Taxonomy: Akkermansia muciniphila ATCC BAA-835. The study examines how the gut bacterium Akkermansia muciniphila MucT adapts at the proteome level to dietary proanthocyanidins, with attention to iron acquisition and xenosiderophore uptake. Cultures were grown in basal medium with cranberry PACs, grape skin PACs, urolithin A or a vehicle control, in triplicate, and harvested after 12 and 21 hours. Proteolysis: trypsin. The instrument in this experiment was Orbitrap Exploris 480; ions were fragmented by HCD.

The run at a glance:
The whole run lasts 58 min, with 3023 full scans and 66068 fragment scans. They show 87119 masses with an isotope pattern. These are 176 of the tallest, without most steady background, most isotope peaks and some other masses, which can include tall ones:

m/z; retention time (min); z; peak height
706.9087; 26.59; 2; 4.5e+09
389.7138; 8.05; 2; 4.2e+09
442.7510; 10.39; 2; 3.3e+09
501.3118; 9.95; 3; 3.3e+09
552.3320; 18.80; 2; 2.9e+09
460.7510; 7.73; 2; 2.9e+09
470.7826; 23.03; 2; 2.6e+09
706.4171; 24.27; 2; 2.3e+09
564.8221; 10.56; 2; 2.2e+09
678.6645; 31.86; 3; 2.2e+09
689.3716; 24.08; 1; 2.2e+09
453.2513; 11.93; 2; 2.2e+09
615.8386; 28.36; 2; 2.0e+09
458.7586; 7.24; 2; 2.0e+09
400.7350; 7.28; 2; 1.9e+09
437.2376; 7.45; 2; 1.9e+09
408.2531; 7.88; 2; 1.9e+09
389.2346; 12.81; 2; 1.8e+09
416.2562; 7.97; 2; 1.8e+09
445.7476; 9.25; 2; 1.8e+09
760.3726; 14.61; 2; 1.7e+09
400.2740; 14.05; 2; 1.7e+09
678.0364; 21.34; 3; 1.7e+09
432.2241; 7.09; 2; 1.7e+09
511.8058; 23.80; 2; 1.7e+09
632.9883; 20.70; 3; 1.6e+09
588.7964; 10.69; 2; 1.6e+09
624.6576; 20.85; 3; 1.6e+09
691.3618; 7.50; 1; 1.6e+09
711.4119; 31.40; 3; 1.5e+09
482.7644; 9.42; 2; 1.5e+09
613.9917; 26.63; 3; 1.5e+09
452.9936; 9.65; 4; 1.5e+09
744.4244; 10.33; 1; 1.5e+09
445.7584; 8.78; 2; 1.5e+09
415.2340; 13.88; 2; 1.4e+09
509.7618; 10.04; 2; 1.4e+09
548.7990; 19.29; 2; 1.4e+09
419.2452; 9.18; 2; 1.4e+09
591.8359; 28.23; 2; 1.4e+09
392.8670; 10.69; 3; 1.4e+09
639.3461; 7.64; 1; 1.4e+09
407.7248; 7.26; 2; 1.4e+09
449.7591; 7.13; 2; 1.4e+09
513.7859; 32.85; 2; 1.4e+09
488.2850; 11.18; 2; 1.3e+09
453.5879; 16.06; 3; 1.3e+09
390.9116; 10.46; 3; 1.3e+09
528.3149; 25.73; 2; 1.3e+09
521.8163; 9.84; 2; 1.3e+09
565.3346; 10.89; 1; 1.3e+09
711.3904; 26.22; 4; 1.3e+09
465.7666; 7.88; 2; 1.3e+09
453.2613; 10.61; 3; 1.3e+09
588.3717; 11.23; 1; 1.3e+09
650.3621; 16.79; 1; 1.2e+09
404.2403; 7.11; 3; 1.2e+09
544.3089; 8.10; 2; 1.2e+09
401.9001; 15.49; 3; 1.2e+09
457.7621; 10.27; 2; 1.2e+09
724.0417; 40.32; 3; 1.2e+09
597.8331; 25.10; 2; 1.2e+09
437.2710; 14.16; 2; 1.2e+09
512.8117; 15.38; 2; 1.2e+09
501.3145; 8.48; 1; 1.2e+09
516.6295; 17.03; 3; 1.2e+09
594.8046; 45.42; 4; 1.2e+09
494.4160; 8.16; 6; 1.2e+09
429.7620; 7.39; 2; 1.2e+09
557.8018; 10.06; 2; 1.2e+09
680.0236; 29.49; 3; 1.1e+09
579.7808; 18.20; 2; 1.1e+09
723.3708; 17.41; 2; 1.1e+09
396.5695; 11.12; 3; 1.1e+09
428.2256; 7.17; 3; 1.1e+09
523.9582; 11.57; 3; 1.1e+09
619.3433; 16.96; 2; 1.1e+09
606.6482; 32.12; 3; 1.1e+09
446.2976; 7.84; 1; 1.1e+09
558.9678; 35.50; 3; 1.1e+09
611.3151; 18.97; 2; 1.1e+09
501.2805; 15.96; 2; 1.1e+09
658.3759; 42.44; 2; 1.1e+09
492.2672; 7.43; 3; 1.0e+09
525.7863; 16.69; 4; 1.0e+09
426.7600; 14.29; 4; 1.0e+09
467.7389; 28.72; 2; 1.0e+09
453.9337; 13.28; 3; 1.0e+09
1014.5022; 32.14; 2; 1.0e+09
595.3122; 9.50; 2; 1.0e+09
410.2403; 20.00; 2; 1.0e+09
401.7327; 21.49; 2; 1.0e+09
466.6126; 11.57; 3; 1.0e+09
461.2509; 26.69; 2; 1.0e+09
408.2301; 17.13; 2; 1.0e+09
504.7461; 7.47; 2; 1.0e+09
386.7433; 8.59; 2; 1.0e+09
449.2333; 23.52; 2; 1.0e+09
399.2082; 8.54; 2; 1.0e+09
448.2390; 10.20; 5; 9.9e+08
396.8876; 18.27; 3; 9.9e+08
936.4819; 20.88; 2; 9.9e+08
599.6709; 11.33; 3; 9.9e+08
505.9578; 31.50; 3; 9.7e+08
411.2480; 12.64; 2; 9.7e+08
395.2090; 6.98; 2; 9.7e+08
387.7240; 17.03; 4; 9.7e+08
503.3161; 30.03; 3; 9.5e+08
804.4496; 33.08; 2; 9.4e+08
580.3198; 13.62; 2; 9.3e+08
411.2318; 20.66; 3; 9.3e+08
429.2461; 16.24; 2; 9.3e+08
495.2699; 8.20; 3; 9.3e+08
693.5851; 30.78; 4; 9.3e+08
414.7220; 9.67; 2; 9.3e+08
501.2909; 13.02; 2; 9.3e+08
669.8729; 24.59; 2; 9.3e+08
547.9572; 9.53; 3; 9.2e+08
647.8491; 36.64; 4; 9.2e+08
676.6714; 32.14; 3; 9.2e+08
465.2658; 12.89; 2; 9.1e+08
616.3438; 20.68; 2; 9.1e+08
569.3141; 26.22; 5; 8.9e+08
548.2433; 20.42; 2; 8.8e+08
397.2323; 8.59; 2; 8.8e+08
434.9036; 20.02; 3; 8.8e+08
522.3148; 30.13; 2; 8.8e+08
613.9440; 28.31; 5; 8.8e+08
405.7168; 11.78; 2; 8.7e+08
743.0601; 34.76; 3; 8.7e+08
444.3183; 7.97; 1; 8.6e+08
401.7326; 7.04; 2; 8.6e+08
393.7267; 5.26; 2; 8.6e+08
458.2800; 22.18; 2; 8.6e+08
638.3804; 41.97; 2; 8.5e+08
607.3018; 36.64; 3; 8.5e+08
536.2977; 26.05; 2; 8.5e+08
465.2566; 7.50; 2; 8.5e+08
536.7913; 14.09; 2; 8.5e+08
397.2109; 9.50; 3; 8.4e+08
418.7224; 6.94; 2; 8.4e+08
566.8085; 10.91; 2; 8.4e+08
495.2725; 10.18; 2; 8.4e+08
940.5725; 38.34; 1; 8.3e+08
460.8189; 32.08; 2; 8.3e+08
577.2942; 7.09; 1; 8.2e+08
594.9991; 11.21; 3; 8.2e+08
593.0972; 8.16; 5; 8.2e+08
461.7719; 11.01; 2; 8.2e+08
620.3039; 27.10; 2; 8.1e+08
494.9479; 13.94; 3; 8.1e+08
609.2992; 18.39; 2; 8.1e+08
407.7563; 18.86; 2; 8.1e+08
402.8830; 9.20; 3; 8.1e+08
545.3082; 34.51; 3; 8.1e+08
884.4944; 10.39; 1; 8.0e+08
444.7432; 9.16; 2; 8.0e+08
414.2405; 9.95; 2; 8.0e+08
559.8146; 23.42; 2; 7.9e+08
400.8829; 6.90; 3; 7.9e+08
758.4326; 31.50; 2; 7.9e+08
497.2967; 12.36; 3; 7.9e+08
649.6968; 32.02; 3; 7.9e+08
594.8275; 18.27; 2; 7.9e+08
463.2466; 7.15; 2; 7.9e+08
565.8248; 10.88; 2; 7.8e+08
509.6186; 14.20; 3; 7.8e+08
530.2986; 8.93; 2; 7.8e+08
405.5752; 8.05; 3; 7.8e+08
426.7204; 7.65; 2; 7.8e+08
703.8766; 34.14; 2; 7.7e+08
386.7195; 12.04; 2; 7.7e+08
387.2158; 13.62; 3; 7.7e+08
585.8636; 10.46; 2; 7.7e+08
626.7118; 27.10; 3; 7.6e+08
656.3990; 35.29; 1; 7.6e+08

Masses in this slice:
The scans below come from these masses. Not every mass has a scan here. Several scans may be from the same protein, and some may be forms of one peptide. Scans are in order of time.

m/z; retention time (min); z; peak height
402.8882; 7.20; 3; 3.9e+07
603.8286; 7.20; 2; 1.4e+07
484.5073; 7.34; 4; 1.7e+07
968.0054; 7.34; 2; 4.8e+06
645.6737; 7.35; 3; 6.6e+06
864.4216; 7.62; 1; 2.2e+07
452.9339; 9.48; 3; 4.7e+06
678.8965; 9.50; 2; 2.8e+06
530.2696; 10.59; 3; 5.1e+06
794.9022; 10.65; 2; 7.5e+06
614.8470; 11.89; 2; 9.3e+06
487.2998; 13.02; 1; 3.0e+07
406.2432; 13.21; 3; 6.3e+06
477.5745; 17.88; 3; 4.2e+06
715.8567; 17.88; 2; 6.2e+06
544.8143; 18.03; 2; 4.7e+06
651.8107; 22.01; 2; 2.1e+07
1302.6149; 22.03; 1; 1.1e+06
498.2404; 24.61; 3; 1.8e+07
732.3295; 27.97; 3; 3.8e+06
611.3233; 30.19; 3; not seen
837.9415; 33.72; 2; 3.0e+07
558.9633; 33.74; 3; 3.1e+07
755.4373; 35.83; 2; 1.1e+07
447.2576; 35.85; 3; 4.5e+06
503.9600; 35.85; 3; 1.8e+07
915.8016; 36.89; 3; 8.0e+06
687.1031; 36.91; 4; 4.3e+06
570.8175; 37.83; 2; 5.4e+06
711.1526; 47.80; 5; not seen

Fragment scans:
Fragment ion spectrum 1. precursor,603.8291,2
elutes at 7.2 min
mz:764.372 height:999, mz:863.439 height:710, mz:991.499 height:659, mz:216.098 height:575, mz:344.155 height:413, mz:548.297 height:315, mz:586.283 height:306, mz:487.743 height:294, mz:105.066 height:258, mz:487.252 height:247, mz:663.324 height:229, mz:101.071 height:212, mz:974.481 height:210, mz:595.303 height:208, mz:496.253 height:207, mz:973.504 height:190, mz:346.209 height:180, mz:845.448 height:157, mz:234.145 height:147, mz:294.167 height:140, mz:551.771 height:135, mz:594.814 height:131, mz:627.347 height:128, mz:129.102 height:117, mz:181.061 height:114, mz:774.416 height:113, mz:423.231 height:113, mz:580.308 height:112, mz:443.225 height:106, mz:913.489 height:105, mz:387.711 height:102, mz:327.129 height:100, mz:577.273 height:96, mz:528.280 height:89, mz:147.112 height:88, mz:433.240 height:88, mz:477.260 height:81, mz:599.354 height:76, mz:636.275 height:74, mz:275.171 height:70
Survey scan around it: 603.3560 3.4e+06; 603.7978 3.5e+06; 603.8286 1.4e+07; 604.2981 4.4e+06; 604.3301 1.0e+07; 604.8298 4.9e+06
Interpreted peaks: 101.071 (imm Q), 129.102 (y1-H2O), 147.112 (y1), 234.145 (y2), 294.167 (b2), 387.711 (b6++), 423.231 (b7++), 433.240 (y4), 528.280 (b4), 580.308 (y5), 599.354 (a5), 627.347 (b5), 774.416 (b6), 845.448 (b7), 913.489 (y8), 973.504 (b8)
What it could be:
- RHPHVFAQSK, probability 0.99

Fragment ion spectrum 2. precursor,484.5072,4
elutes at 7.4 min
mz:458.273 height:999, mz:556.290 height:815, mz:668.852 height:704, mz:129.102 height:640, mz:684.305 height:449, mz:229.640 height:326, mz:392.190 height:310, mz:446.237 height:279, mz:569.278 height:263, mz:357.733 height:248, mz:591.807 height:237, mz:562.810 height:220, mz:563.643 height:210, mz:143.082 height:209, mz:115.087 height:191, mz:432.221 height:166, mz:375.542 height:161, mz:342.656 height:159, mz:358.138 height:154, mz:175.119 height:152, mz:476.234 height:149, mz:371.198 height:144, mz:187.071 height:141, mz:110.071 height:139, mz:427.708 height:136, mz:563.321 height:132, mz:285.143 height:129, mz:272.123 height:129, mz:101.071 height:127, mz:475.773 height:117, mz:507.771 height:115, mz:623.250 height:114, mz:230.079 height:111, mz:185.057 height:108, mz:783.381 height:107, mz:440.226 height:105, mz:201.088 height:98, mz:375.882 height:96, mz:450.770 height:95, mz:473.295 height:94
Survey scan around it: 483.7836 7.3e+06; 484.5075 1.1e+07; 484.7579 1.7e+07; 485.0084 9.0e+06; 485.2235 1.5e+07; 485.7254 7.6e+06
Interpreted peaks: 101.071 (imm Q), 110.071 (imm H), 175.119 (y1), 229.640 (y4++), 230.079 (b2), 357.733 (y6++), 358.138 (b3), 375.542 (y10+++), 446.237 (y12+++), 450.770 (y8++), 458.273 (y4), 562.810 (y10++), 668.852 (y12++)
What it could be:
- DNQLKPDSHADKKPVSR, probability 0.99

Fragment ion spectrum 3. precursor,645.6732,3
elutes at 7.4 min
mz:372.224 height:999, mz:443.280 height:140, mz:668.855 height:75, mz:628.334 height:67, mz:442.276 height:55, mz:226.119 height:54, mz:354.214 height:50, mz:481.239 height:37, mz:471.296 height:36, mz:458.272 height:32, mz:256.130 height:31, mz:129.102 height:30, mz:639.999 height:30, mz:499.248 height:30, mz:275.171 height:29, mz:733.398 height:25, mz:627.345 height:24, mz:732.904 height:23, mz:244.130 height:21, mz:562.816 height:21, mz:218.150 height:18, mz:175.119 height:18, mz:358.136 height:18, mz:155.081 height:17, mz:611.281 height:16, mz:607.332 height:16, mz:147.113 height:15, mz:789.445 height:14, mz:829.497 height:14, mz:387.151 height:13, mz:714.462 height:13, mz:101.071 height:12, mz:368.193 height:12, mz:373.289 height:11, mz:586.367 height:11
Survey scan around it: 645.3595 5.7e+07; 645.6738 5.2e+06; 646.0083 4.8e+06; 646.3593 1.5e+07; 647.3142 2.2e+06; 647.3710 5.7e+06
The same neutral mass as scan 2, at another charge and at about the same time. The peaks in common include scan 2's b3, y1, y4, y10++ and y12++.
Interpreted peaks: 101.071 (imm Q), 175.119 (y1), 358.136 (b3), 458.272 (y4), 562.816 (y10++), 586.367 (y5), 607.332 (y16+++), 611.281 (b11++), 639.999 (precursor-NH3+++), 668.855 (y12++), 714.462 (y6), 732.904 (y13++), 789.445 (y14++), 829.497 (y7)
What it could be:
- DNQLKPDSHADKKPVSR, probability 0.90

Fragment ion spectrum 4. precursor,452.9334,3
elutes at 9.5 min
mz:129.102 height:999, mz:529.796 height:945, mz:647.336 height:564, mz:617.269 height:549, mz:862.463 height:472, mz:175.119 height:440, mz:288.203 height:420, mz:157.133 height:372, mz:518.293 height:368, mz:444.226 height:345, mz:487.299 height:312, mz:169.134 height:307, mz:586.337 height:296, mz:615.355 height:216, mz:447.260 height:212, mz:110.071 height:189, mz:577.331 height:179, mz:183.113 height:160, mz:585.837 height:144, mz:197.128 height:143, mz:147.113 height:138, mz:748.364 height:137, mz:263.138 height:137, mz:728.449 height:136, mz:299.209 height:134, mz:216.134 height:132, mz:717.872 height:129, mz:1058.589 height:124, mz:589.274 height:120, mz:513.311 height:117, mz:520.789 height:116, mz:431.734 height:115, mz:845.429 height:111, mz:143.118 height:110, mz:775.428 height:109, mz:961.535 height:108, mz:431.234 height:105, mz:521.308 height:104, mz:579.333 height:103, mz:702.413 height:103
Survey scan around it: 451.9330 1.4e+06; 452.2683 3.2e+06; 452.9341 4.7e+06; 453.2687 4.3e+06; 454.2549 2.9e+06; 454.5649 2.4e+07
Interpreted peaks: 169.134 (int. VP-CO), 175.119 (y1), 183.113 (b2-NH3), 197.128 (int. VP), 216.134 (int. SK), 299.209 (b3), 431.734 (y7++), 447.260 (precursor-NH3+++), 518.293 (y4), 520.789 (y9-H2O++), 529.796 (y9++), 579.333 (y10++), 647.336 (y5), 775.428 (y6), 845.429 (y7-NH3), 862.463 (y7), 961.535 (y8), 1058.589 (y9)
What it could be:
- KAVPVSKETIER, probability 0.99

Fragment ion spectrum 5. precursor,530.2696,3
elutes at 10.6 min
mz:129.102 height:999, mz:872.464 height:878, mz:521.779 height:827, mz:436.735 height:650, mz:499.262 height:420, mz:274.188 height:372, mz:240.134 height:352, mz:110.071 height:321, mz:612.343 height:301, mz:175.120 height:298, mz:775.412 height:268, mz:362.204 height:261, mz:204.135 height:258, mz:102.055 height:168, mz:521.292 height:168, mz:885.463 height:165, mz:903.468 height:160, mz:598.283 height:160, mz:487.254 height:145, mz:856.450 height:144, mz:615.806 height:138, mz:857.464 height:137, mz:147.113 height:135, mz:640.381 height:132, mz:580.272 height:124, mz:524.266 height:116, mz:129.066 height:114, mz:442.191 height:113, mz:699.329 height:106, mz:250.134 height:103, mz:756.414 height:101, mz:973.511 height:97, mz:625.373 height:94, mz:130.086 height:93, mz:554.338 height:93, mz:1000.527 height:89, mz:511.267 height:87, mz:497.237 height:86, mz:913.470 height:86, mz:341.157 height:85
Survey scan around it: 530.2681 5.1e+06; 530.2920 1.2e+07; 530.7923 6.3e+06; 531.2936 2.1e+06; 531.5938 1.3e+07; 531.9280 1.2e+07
Interpreted peaks: 102.055 (a1), 110.071 (imm H), 129.066 (int. GA), 129.102 (y1-H2O), 130.086 (y1-NH3), 147.113 (y1), 204.135 (y2), 240.134 (b2-H2O), 250.134 (y5++), 362.204 (y4), 436.735 (y8++), 487.254 (y9++), 497.237 (b5-H2O), 499.262 (y5), 511.267 (int. PYLH), 524.266 (precursor-H2O+++), 598.283 (b6-H2O), 612.343 (y6), 699.329 (b7-H2O), 775.412 (y7), 872.464 (y8), 973.511 (y9)
What it could be:
- EKGAETTPYLHGTGK, probability 0.99
Likely interfering peptide: RAVQVAMER, charge 2, m/z 530.29; its peaks: 175.120 (y1), 554.338 (b5), 756.414 (b7), 885.463 (b8), 903.468 (y8)

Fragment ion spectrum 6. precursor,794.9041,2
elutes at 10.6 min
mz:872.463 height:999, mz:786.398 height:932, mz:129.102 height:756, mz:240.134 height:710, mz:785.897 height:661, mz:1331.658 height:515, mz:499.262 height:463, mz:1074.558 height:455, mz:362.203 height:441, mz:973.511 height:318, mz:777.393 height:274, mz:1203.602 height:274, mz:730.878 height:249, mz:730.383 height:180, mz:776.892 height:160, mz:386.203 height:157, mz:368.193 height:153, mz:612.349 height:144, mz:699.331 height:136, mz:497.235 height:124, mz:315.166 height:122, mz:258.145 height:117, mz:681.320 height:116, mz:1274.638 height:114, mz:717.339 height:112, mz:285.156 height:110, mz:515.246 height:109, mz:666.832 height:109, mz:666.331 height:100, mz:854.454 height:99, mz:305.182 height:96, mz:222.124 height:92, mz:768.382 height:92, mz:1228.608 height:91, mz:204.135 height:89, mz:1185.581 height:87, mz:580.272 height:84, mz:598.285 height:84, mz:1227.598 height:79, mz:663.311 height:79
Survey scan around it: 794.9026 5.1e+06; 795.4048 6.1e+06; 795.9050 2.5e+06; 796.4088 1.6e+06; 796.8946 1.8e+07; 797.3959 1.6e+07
The same neutral mass as scan 5, in a different charge state and at about the same time. Shared peaks include scan 5's y2, y4, y5, y6, y8 and y9.
Interpreted peaks: 129.102 (y1-H2O), 204.135 (y2), 240.134 (b2-H2O), 258.145 (b2), 305.182 (y3), 315.166 (b3), 362.203 (y4), 368.193 (b4-H2O), 386.203 (b4), 497.235 (b5-H2O), 499.262 (y5), 515.246 (b5), 598.285 (b6-H2O), 612.349 (y6), 666.331 (y13++), 666.832 (y13++ iso1), 699.331 (b7-H2O), 717.339 (b7), 730.383 (y14++), 730.878 (y14++ iso1), 785.897 (precursor-H2O++), 786.398 (precursor-H2O++ iso1), 854.454 (y8-H2O), 872.463 (y8), 973.511 (y9), 1074.558 (y10), 1185.581 (y11-H2O), 1203.602 (y11), 1227.598 (b11), 1228.608 (b11 iso1), 1274.638 (y12), 1331.658 (y13)
What it could be:
- EKGAETTPYLHGTGK, probability 0.99

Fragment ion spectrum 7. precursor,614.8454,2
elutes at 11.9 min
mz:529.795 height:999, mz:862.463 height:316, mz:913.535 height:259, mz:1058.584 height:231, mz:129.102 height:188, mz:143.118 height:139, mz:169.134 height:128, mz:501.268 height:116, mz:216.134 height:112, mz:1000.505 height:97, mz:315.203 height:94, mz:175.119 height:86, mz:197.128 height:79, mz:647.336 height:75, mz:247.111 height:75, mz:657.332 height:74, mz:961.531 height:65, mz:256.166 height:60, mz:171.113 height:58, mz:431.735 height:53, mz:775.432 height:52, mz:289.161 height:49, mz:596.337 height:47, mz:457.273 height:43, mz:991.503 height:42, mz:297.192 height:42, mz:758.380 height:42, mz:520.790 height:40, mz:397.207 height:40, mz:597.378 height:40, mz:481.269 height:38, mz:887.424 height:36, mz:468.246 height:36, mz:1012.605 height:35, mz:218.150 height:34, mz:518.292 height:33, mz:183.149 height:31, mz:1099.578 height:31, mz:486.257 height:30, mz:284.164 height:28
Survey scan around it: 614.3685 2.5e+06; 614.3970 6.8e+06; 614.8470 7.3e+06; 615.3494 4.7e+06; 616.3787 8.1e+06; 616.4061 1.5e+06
Compared with scan 4, this peptide measures about 128.10 Da lighter. Recurring here: that scan's y4, y5, y6, y7, y7++, y8, y9 and y9++. Moved by the same mass: that scan's b3 to 171.113 (b2 here).
Interpreted peaks: 143.118 (a2), 169.134 (int. VP-CO), 171.113 (b2), 175.119 (y1), 197.128 (int. VP), 216.134 (int. SK), 297.192 (int. VSK-H2O), 315.203 (int. VSK), 431.735 (y7++), 481.269 (y8++), 501.268 (y4-NH3), 518.292 (y4), 520.790 (y9-H2O++), 529.795 (y9++), 647.336 (y5), 775.432 (y6), 862.463 (y7), 961.531 (y8), 1058.584 (y9)
What it could be:
- AVPVSKETIER, probability 0.90

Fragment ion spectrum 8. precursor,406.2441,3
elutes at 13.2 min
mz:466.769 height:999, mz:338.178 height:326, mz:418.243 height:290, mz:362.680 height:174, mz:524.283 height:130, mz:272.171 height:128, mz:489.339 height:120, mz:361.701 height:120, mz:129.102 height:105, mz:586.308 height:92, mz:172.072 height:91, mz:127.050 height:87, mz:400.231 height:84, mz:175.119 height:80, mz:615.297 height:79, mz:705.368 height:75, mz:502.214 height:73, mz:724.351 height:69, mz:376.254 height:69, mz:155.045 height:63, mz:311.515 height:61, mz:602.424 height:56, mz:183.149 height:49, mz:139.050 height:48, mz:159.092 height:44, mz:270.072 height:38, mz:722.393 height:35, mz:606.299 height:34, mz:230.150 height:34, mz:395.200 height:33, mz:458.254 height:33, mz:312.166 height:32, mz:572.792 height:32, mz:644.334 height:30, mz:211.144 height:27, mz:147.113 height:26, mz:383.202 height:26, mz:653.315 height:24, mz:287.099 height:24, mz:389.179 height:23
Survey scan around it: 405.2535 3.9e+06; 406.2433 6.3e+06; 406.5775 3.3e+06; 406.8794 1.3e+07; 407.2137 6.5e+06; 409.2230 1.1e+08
Interpreted peaks: 129.102 (y1-H2O), 147.113 (y1), 376.254 (y3), 489.339 (y4), 502.214 (b4), 602.424 (y5), 615.297 (b5)
What it could be:
- DKEEILLTKK, probability 0.90

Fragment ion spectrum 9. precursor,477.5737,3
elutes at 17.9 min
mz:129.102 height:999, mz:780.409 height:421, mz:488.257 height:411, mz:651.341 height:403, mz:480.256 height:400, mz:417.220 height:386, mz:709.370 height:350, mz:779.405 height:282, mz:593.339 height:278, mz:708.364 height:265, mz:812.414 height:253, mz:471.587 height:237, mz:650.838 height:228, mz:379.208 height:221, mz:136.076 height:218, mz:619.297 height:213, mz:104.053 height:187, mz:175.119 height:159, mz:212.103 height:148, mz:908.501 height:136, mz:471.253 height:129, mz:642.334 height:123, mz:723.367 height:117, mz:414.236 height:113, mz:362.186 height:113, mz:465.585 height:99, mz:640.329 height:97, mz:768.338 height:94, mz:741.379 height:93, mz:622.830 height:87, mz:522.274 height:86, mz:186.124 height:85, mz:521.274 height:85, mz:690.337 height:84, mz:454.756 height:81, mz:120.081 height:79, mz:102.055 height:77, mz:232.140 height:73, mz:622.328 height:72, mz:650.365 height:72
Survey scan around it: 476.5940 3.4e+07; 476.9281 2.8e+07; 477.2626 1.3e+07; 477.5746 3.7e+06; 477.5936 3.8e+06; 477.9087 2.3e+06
Interpreted peaks: 102.055 (imm E), 104.053 (imm M), 175.119 (y1), 186.124 (b2), 362.186 (b7-H2O++), 414.236 (b4), 417.220 (y4), 488.257 (y5), 619.297 (y6), 640.329 (b6), 690.337 (y7), 723.367 (b7-H2O), 741.379 (b7), 812.414 (b8)
What it could be:
- KGIDPETAMAGANR, probability 0.99

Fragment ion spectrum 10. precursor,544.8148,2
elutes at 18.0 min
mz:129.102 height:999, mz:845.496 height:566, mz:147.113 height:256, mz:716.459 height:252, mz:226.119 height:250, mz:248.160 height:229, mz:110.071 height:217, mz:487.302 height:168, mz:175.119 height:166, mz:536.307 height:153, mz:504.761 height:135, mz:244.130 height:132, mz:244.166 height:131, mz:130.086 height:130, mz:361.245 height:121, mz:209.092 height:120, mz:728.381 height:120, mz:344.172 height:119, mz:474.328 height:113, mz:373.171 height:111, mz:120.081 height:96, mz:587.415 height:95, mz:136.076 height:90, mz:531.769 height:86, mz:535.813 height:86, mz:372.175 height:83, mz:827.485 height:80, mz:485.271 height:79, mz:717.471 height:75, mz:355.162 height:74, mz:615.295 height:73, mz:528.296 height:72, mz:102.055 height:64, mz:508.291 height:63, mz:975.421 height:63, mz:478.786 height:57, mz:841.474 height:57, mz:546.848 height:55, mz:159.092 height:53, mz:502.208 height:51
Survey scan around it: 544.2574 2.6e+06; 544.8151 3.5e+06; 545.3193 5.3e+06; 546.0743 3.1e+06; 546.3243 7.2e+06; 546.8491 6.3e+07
Relative to scan 8, this peptide measures about 128.10 Da lighter. The peaks in common include that scan's b4, b5 and y1. Moved by the same mass: that scan's y3 to 248.160 (y2 here), y4 to 361.245 (y3 here), y5 to 474.328 (y4 here).
Interpreted peaks: 102.055 (imm E), 129.102 (y1-H2O), 130.086 (y1-NH3), 147.113 (y1), 226.119 (b2-H2O), 244.130 (b2), 248.160 (y2), 355.162 (b3-H2O), 361.245 (y3), 372.175 (int. EEI), 373.171 (b3), 474.328 (y4), 478.786 (y8-NH3++), 487.302 (y8++), 502.208 (b4), 535.813 (precursor-H2O++), 536.307 (precursor-NH3++), 587.415 (y5), 615.295 (b5), 716.459 (y6), 728.381 (b6), 827.485 (y7-H2O), 841.474 (b7), 845.496 (y7)
What it could be:
- DKEEILLTK, probability 0.99

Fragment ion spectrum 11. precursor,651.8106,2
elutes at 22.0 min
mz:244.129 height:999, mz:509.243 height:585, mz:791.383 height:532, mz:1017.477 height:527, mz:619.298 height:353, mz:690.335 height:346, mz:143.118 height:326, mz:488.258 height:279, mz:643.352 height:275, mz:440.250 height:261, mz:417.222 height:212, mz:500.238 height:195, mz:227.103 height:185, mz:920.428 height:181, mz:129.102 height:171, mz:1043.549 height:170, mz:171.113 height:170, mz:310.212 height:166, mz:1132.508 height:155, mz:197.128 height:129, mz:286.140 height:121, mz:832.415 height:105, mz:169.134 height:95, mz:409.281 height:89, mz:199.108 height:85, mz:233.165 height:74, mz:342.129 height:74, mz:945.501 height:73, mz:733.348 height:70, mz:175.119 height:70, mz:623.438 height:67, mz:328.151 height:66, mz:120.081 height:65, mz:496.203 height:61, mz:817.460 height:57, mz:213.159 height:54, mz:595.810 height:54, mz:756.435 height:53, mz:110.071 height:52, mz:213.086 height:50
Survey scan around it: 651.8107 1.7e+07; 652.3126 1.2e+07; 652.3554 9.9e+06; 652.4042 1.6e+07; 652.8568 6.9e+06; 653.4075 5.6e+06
Against scan 9, the neutral mass is about 128.09 Da lighter. The peaks in common include that scan's y1, y4, y5, y6 and y7. Shifted by that mass: that scan's b4 to 286.140 (b3 here).
Interpreted peaks: 143.118 (a2), 171.113 (b2), 175.119 (y1), 199.108 (int. PE-CO), 213.086 (int. DP), 227.103 (int. PE), 286.140 (b3), 328.151 (int. PET), 342.129 (int. DPE), 417.222 (y4), 488.258 (y5), 500.238 (y10-H2O++), 509.243 (y10++), 619.298 (y6), 690.335 (y7), 791.383 (y8), 920.428 (y9), 1017.477 (y10), 1132.508 (y11)
What it could be:
- GIDPETAMAGANR, probability 0.99

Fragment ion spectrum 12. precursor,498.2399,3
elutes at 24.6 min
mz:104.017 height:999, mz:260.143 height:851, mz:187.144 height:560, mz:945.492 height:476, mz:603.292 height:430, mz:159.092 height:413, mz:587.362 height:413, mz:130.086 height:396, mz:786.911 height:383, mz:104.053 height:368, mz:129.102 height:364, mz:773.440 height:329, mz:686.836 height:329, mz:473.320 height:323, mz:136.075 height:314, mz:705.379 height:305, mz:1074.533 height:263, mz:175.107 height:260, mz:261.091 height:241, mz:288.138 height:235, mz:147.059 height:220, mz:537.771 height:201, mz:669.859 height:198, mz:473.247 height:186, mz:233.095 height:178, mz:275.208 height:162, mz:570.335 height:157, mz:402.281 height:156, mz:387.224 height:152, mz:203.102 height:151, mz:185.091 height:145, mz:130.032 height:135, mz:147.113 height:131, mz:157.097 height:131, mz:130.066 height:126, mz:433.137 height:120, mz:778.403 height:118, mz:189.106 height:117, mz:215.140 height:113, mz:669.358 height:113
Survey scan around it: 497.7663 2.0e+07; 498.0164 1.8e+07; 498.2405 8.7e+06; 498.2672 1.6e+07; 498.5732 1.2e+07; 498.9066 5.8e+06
Interpreted peaks: 129.102 (a2), 130.086 (y1-NH3), 147.113 (y1), 157.097 (b2), 159.092 (imm W), 537.771 (y10++), 1074.533 (y10)
What it could be:
- VGFDWADAQGALDK, probability 0.60

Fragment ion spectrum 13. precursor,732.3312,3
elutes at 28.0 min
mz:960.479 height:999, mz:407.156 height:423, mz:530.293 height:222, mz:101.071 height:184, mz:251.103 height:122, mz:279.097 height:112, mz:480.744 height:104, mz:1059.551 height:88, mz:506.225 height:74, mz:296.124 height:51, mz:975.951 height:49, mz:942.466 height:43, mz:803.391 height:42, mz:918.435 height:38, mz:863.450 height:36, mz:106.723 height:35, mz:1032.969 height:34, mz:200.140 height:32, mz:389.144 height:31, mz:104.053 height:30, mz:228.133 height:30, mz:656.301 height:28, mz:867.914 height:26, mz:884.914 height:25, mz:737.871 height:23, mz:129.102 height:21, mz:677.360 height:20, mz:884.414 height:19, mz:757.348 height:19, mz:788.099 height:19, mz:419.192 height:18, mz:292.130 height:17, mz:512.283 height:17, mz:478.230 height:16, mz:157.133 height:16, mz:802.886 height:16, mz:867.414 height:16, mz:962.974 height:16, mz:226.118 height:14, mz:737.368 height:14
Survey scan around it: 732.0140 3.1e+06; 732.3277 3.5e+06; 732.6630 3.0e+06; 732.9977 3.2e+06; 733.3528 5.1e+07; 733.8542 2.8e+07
Interpreted peaks: 101.071 (imm Q), 104.053 (imm M), 478.230 (y8-NH3++), 737.368 (y12++), 737.871 (y12++ iso1), 802.886 (y13++), 867.414 (y14++), 867.914 (y14++ iso1)
What it could be:
- MNDTEMIECREPALQMQR, probability 0.60

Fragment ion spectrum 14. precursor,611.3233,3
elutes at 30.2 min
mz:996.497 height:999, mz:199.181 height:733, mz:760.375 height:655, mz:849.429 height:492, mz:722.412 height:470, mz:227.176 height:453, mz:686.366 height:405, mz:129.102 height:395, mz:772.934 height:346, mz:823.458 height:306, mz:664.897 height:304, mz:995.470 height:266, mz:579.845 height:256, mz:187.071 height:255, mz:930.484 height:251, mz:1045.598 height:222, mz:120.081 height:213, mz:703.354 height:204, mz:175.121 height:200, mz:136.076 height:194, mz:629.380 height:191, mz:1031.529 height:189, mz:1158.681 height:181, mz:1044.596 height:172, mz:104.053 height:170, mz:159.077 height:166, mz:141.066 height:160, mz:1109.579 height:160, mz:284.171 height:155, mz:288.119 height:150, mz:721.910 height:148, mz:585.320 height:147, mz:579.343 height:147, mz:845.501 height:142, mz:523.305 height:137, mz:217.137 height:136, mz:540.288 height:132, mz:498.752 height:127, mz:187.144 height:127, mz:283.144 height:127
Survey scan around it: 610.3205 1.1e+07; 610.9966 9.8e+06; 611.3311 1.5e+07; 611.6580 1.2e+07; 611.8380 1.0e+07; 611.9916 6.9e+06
Interpreted peaks: 159.077 (a2), 175.121 (y1), 187.071 (b2), 288.119 (b3), 523.305 (y8++), 579.845 (y9++), 629.380 (y10++), 664.897 (y11++), 722.412 (y12++), 772.934 (y13++), 823.458 (y14++), 845.501 (y6), 1045.598 (y8), 1158.681 (y9)
What it could be:
- ADTTDAVLAQ(deam)WDKIKR, probability 0.95

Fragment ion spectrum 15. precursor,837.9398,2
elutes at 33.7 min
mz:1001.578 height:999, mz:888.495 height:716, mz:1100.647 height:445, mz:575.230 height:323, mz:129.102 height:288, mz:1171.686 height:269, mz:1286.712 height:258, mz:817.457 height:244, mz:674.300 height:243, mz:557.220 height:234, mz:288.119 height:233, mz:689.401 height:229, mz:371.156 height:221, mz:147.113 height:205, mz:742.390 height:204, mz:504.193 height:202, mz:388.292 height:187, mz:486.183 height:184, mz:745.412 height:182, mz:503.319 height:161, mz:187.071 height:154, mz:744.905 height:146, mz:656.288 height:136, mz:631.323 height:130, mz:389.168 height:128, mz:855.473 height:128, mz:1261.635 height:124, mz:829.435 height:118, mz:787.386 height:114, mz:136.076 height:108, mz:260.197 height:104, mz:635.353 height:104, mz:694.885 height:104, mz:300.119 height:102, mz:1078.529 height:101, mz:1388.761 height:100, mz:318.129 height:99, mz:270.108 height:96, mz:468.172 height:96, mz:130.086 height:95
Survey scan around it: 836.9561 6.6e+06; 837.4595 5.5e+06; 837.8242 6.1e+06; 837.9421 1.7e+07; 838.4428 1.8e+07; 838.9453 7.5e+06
Against scan 14, this peptide measures about 157.08 Da lighter. The peaks in common include that scan's b2 and b3. Moved by the same mass, divided by the ion's charge: scan 14's y8 to 888.495 (y7 here), y9 to 1001.578 (y8 here), y14++ to 744.905 (y13++ here).
Interpreted peaks: 129.102 (y1-H2O), 130.086 (y1-NH3), 147.113 (y1), 187.071 (b2), 260.197 (y2), 270.108 (b3-H2O), 288.119 (b3), 300.119 (int. DTT-H2O), 318.129 (int. DTT), 371.156 (b4-H2O), 388.292 (y3), 389.168 (b4), 486.183 (b5-H2O), 503.319 (y4), 504.193 (b5), 557.220 (b6-H2O), 575.230 (b6), 656.288 (b7-H2O), 674.300 (b7), 689.401 (y5), 744.905 (y13++), 745.412 (y13++ iso1), 787.386 (b8), 817.457 (y6), 888.495 (y7), 1001.578 (y8), 1100.647 (y9), 1171.686 (y10), 1286.712 (y11)
What it could be:
- ADTTDAVLAQWDKIK, probability 0.99

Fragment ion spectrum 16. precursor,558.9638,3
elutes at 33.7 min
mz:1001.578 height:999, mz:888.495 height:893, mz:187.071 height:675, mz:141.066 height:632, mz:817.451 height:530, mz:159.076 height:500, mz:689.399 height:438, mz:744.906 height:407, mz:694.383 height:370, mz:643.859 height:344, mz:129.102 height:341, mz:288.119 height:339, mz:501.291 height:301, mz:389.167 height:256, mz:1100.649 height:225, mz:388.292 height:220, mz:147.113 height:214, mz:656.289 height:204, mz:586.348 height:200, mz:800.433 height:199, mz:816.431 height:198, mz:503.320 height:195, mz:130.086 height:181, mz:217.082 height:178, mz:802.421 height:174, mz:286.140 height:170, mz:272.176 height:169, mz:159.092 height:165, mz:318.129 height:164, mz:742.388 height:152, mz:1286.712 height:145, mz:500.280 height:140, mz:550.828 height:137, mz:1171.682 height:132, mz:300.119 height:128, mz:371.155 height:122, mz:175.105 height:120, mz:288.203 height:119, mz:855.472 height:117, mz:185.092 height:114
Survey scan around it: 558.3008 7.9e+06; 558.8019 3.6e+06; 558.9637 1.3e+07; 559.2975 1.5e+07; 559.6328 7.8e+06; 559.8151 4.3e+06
The same neutral mass as scan 15, in a different charge state and at about the same time. Recurring here: that scan's y5, y6, y7, y8, y9, y10, y11 and y13++.
Interpreted peaks: 129.102 (y1-H2O), 130.086 (y1-NH3), 147.113 (y1), 159.076 (a2), 159.092 (imm W), 187.071 (b2), 217.082 (int. DT), 286.140 (int. DAV), 288.119 (b3), 300.119 (int. DTT-H2O), 318.129 (int. DTT), 371.155 (b4-H2O), 388.292 (y3), 389.167 (b4), 501.291 (y8++), 503.320 (y4), 550.828 (y9++), 586.348 (y10++), 643.859 (y11++), 656.289 (b7-H2O), 689.399 (y5), 694.383 (y12++), 744.906 (y13++), 800.433 (y6-NH3), 802.421 (y14++), 817.451 (y6), 888.495 (y7), 1001.578 (y8), 1100.649 (y9), 1171.682 (y10), 1286.712 (y11)
What it could be:
- ADTTDAVLAQWDKIK, probability 0.99

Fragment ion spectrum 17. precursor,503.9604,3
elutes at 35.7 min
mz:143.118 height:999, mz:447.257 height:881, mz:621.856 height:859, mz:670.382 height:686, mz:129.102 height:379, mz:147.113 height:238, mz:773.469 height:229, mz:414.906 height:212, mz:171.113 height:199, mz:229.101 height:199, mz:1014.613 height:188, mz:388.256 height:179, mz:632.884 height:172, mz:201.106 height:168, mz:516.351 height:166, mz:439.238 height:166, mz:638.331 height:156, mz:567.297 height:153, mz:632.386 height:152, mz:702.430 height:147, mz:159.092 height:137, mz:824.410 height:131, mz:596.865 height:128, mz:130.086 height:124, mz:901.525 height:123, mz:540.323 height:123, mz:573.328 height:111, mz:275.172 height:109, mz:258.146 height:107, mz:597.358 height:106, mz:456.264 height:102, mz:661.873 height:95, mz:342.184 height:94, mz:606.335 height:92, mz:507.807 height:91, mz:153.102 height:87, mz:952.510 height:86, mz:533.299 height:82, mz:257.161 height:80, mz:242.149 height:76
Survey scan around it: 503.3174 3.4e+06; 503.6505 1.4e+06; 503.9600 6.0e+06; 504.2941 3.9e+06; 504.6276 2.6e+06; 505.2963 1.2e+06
Interpreted peaks: 129.102 (y1-H2O), 130.086 (y1-NH3), 143.118 (a2), 147.113 (y1), 153.102 (b2-H2O), 159.092 (imm W), 171.113 (b2), 201.106 (int. PM-CO), 229.101 (int. PM), 242.149 (int. LQ), 257.161 (y2-H2O), 258.146 (y2-NH3), 275.172 (y2), 342.184 (int. PML), 388.256 (y3), 414.906 (y10+++), 439.238 (int. LPPM), 447.257 (y11+++), 507.807 (y8++), 516.351 (y4), 567.297 (int. PPMLQ), 573.328 (y9++), 621.856 (y10++), 638.331 (int. PPMLQA), 661.873 (y11-NH3++), 670.382 (y11++), 702.430 (y5), 773.469 (y6), 901.525 (y7), 1014.613 (y8)
What it could be:
- GLPPMLQAWKLQK, probability 0.99

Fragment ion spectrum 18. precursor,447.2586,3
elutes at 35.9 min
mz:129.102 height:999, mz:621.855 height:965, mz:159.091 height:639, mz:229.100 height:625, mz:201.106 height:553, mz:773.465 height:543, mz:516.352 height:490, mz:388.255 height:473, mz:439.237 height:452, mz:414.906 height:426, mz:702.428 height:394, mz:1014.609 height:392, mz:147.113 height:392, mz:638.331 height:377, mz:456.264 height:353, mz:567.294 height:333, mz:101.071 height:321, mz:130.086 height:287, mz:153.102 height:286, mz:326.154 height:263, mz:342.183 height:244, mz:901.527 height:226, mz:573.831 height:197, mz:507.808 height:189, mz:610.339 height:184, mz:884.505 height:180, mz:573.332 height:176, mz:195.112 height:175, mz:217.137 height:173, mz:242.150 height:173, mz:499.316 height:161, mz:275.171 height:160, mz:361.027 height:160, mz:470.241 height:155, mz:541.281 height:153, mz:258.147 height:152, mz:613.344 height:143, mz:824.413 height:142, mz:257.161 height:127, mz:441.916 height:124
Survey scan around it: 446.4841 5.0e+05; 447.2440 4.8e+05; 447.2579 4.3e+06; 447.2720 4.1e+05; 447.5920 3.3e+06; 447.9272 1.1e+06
Compared with scan 17, this peptide measures about 170.11 Da lighter. The two peak together, so the shorter may have broken off the longer in the ion source. Shared peaks include that scan's y5, y6, y7, y8, y8++, y9++, y10++ and y10+++.
Interpreted peaks: 101.071 (imm Q), 129.102 (y1-H2O), 130.086 (y1-NH3), 147.113 (y1), 159.091 (imm W), 195.112 (b2), 201.106 (int. PM-CO), 229.100 (int. PM), 242.150 (int. LQ), 257.161 (y2-H2O), 258.147 (y2-NH3), 275.171 (y2), 326.154 (b3), 342.183 (int. PML), 388.255 (y3), 414.906 (y10+++), 439.237 (b4), 470.241 (int. PMLQ), 507.808 (y8++), 516.352 (y4), 541.281 (int. PMLQA), 567.294 (b5), 573.332 (y9++), 573.831 (y9++ iso1), 610.339 (a6), 613.344 (y10-NH3++), 621.855 (y10++), 638.331 (b6), 702.428 (y5), 773.465 (y6), 824.413 (b7), 884.505 (y7-NH3), 901.527 (y7), 1014.609 (y8)
What it could be:
- PPMLQAWKLQK, probability 0.99

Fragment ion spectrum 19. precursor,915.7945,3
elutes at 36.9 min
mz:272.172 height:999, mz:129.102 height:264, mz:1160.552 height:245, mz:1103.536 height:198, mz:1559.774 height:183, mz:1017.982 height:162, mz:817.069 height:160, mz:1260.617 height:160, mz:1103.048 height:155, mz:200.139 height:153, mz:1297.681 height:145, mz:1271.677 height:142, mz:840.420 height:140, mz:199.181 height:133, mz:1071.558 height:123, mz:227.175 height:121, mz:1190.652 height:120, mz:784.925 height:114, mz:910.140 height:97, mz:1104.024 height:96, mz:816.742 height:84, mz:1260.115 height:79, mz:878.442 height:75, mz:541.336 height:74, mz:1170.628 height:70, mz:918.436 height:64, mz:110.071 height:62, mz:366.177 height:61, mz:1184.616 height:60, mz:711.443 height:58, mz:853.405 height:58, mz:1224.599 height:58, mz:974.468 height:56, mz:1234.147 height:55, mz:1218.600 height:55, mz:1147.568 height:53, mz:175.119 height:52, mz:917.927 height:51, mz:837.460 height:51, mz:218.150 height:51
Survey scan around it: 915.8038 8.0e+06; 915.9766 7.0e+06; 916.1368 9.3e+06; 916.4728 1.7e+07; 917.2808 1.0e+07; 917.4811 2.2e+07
Interpreted peaks: 129.102 (y1-H2O), 199.181 (a2), 200.139 (y2-H2O), 218.150 (y2), 227.175 (b2), 541.336 (b5), 711.443 (b7), 853.405 (y15++), 917.927 (y16++), 918.436 (y16++ iso1), 974.468 (y17++), 1017.982 (y18++), 1147.568 (y9), 1160.552 (y21++), 1218.600 (y10), 1224.599 (y22++), 1260.115 (y23++), 1260.617 (y23++ iso1)
What it could be:
- LLAKDGLSLEEASAEAMEARWQQAK, probability 0.90
Likely interfering peptide: FDPTVTVSFHLTVDPR, charge 2, m/z 915.97; its peaks: 175.119 (y1), 272.172 (y2), 837.460 (y7), 1071.558 (y9), 1170.628 (y10), 1271.677 (y11), 1559.774 (b14)

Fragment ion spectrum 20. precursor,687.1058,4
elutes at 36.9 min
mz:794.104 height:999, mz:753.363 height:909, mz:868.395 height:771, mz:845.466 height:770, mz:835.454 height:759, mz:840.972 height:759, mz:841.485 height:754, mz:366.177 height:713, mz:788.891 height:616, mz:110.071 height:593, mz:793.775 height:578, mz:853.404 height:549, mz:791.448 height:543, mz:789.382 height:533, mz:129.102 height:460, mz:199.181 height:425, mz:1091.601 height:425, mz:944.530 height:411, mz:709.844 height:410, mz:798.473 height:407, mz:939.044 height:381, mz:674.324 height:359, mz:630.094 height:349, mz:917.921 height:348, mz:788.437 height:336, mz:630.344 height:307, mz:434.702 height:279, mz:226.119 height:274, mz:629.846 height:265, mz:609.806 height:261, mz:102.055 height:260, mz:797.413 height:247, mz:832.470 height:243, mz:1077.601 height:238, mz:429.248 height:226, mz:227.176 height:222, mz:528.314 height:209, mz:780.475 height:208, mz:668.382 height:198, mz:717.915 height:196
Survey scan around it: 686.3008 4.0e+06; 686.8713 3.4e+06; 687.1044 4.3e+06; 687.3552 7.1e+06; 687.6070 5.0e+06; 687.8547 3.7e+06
Same neutral mass as scan 19, in a different charge state and at about the same time. Recurring here: that scan's b2, y15++ and y16++.
Interpreted peaks: 102.055 (imm E), 129.102 (y1-H2O), 199.181 (a2), 227.176 (b2), 609.806 (y10++), 674.324 (y11++), 709.844 (y12++), 753.363 (y13++), 798.473 (b8), 853.404 (y15++), 917.921 (y16++)
What it could be:
- LLAKDGLSLEEASAEAMEARWQQAK, probability 0.90

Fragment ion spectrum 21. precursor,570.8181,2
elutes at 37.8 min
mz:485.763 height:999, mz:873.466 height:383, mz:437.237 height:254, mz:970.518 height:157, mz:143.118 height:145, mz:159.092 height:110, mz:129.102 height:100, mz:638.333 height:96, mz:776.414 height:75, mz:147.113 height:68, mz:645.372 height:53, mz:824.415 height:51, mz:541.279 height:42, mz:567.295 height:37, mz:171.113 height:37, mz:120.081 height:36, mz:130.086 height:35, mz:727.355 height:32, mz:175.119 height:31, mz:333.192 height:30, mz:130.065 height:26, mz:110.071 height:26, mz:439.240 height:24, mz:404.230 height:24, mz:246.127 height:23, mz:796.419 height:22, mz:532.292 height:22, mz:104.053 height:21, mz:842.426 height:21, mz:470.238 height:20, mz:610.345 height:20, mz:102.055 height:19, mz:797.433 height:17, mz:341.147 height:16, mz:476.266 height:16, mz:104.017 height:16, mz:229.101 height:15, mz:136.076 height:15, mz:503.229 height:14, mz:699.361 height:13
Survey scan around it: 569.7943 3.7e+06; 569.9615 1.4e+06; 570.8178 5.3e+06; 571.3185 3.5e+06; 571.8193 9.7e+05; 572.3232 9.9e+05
Against scan 17, the neutral mass is about 369.24 Da lighter. Recurring here: scan 17's b2 and y1. Shifted by that mass, divided by the ion's charge: scan 17's y5 to 333.192 (y2 here), y6 to 404.230 (y3 here), y7 to 532.292 (y4 here), y8 to 645.372 (y5 here), y10++ to 437.237 (y7++ here).
Interpreted peaks: 104.053 (imm M), 129.102 (y1-H2O), 130.086 (y1-NH3), 143.118 (a2), 147.113 (y1), 159.092 (imm W), 171.113 (b2), 229.101 (int. PM), 333.192 (y2), 404.230 (y3), 437.237 (y7++), 439.240 (int. LPPM), 485.763 (y8++), 532.292 (y4), 541.279 (int. PMLQA), 567.295 (int. PPMLQ), 638.333 (int. PPMLQA), 645.372 (y5), 727.355 (int. PMLQAW), 776.414 (y6), 873.466 (y7), 970.518 (y8)
What it could be:
- GLPPMLQAWK, probability 0.99

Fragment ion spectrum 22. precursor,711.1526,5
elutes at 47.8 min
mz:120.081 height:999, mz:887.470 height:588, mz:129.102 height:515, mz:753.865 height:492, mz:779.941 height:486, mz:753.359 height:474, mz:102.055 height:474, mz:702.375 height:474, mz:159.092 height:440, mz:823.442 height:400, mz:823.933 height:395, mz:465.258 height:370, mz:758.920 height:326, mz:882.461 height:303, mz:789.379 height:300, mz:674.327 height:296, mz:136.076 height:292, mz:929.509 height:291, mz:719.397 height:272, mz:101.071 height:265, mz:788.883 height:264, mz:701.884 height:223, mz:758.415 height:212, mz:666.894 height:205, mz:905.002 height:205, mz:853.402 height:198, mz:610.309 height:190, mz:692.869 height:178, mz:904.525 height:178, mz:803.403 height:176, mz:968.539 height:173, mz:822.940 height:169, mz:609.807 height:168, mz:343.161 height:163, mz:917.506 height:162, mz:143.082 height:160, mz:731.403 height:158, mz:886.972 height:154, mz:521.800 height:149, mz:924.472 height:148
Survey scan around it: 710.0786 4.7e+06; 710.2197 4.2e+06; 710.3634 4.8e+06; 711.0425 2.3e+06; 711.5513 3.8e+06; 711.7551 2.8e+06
Against scan 20, this peptide measures about 806.33 Da heavier. The peaks in common include that scan's y10++, y13++ and y15++.
Interpreted peaks: 101.071 (imm Q), 102.055 (imm E), 120.081 (imm F), 129.102 (y1-H2O), 159.092 (imm W), 609.807 (y10++), 610.309 (y10++ iso1), 674.327 (b11++), 753.359 (y13++), 753.865 (y13++ iso1), 788.883 (y14++), 789.379 (y14++ iso1), 853.402 (y15++), 887.470 (y7)
What it could be:
- FNEMERLLAKDGLSLEEASAEAMEARWQQAK, probability 0.60

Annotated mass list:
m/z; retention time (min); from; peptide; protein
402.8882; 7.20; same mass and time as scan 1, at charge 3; RHPHVFAQSK; MazG family protein (B2UPD1)
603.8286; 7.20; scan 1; RHPHVFAQSK; MazG family protein (B2UPD1)
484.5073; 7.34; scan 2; DNQLKPDSHADKKPVSR; Uncharacterized protein (B2UNI6)
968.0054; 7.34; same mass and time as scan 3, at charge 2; DNQLKPDSHADKKPVSR; Uncharacterized protein (B2UNI6)
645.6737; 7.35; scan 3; DNQLKPDSHADKKPVSR; Uncharacterized protein (B2UNI6)
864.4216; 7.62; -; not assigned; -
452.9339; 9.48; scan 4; KAVPVSKETIER; Uncharacterized protein (B2UNI6)
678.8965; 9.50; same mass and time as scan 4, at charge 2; KAVPVSKETIER; Uncharacterized protein (B2UNI6)
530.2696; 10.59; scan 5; EKGAETTPYLHGTGK; MazG family protein (B2UPD1)
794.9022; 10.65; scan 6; EKGAETTPYLHGTGK; MazG family protein (B2UPD1)
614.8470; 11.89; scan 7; AVPVSKETIER; Uncharacterized protein (B2UNI6)
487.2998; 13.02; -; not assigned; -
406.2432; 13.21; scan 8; DKEEILLTKK; Uncharacterized protein (B2UNI6)
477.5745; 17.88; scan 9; KGIDPETAMAGANR; MazG family protein (B2UPD1)
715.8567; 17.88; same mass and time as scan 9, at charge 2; KGIDPETAMAGANR; MazG family protein (B2UPD1)
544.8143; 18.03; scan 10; DKEEILLTK; Uncharacterized protein (B2UNI6)
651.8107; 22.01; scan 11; GIDPETAMAGANR; MazG family protein (B2UPD1)
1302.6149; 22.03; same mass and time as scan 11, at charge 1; GIDPETAMAGANR; MazG family protein (B2UPD1)
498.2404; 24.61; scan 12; VGFDWADAQGALDK (uncertain); MazG family protein (B2UPD1), if the peptide is right
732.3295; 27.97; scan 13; MNDTEMIECREPALQMQR (uncertain); MazG family protein (B2UPD1), if the peptide is right
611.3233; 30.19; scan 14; ADTTDAVLAQ(deam)WDKIKR; MazG family protein (B2UPD1)
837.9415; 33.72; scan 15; ADTTDAVLAQWDKIK; MazG family protein (B2UPD1)
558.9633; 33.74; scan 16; ADTTDAVLAQWDKIK; MazG family protein (B2UPD1)
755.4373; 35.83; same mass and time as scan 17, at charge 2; GLPPMLQAWKLQK; MazG family protein (B2UPD1)
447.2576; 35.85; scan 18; PPMLQAWKLQK; MazG family protein (B2UPD1)
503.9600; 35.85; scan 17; GLPPMLQAWKLQK; MazG family protein (B2UPD1)
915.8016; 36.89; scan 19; LLAKDGLSLEEASAEAMEARWQQAK; MazG family protein (B2UPD1)
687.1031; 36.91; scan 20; LLAKDGLSLEEASAEAMEARWQQAK; MazG family protein (B2UPD1)
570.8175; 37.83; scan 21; GLPPMLQAWK; MazG family protein (B2UPD1)
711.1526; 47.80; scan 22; FNEMERLLAKDGLSLEEASAEAMEARWQQAK (uncertain); MazG family protein (B2UPD1), if the peptide is right

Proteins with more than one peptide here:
- Scans 1, 5, 6, 9, 11, 14, 15, 16, 17, 18, 19, 20 and 21: 10 peptides of MazG family protein (Amuc_0571, B2UPD1). These scans cover residues 106-131, 133-160, 217-230 and 242-266 of its 269 residues. Scans 12, 13 and 22 may belong here too.
- Scans 2, 3, 4, 7, 8 and 10: 5 peptides of Uncharacterized protein (Amuc_0460, B2UNI6). These scans cover residues 106-126 and 152-168 of its 173 residues.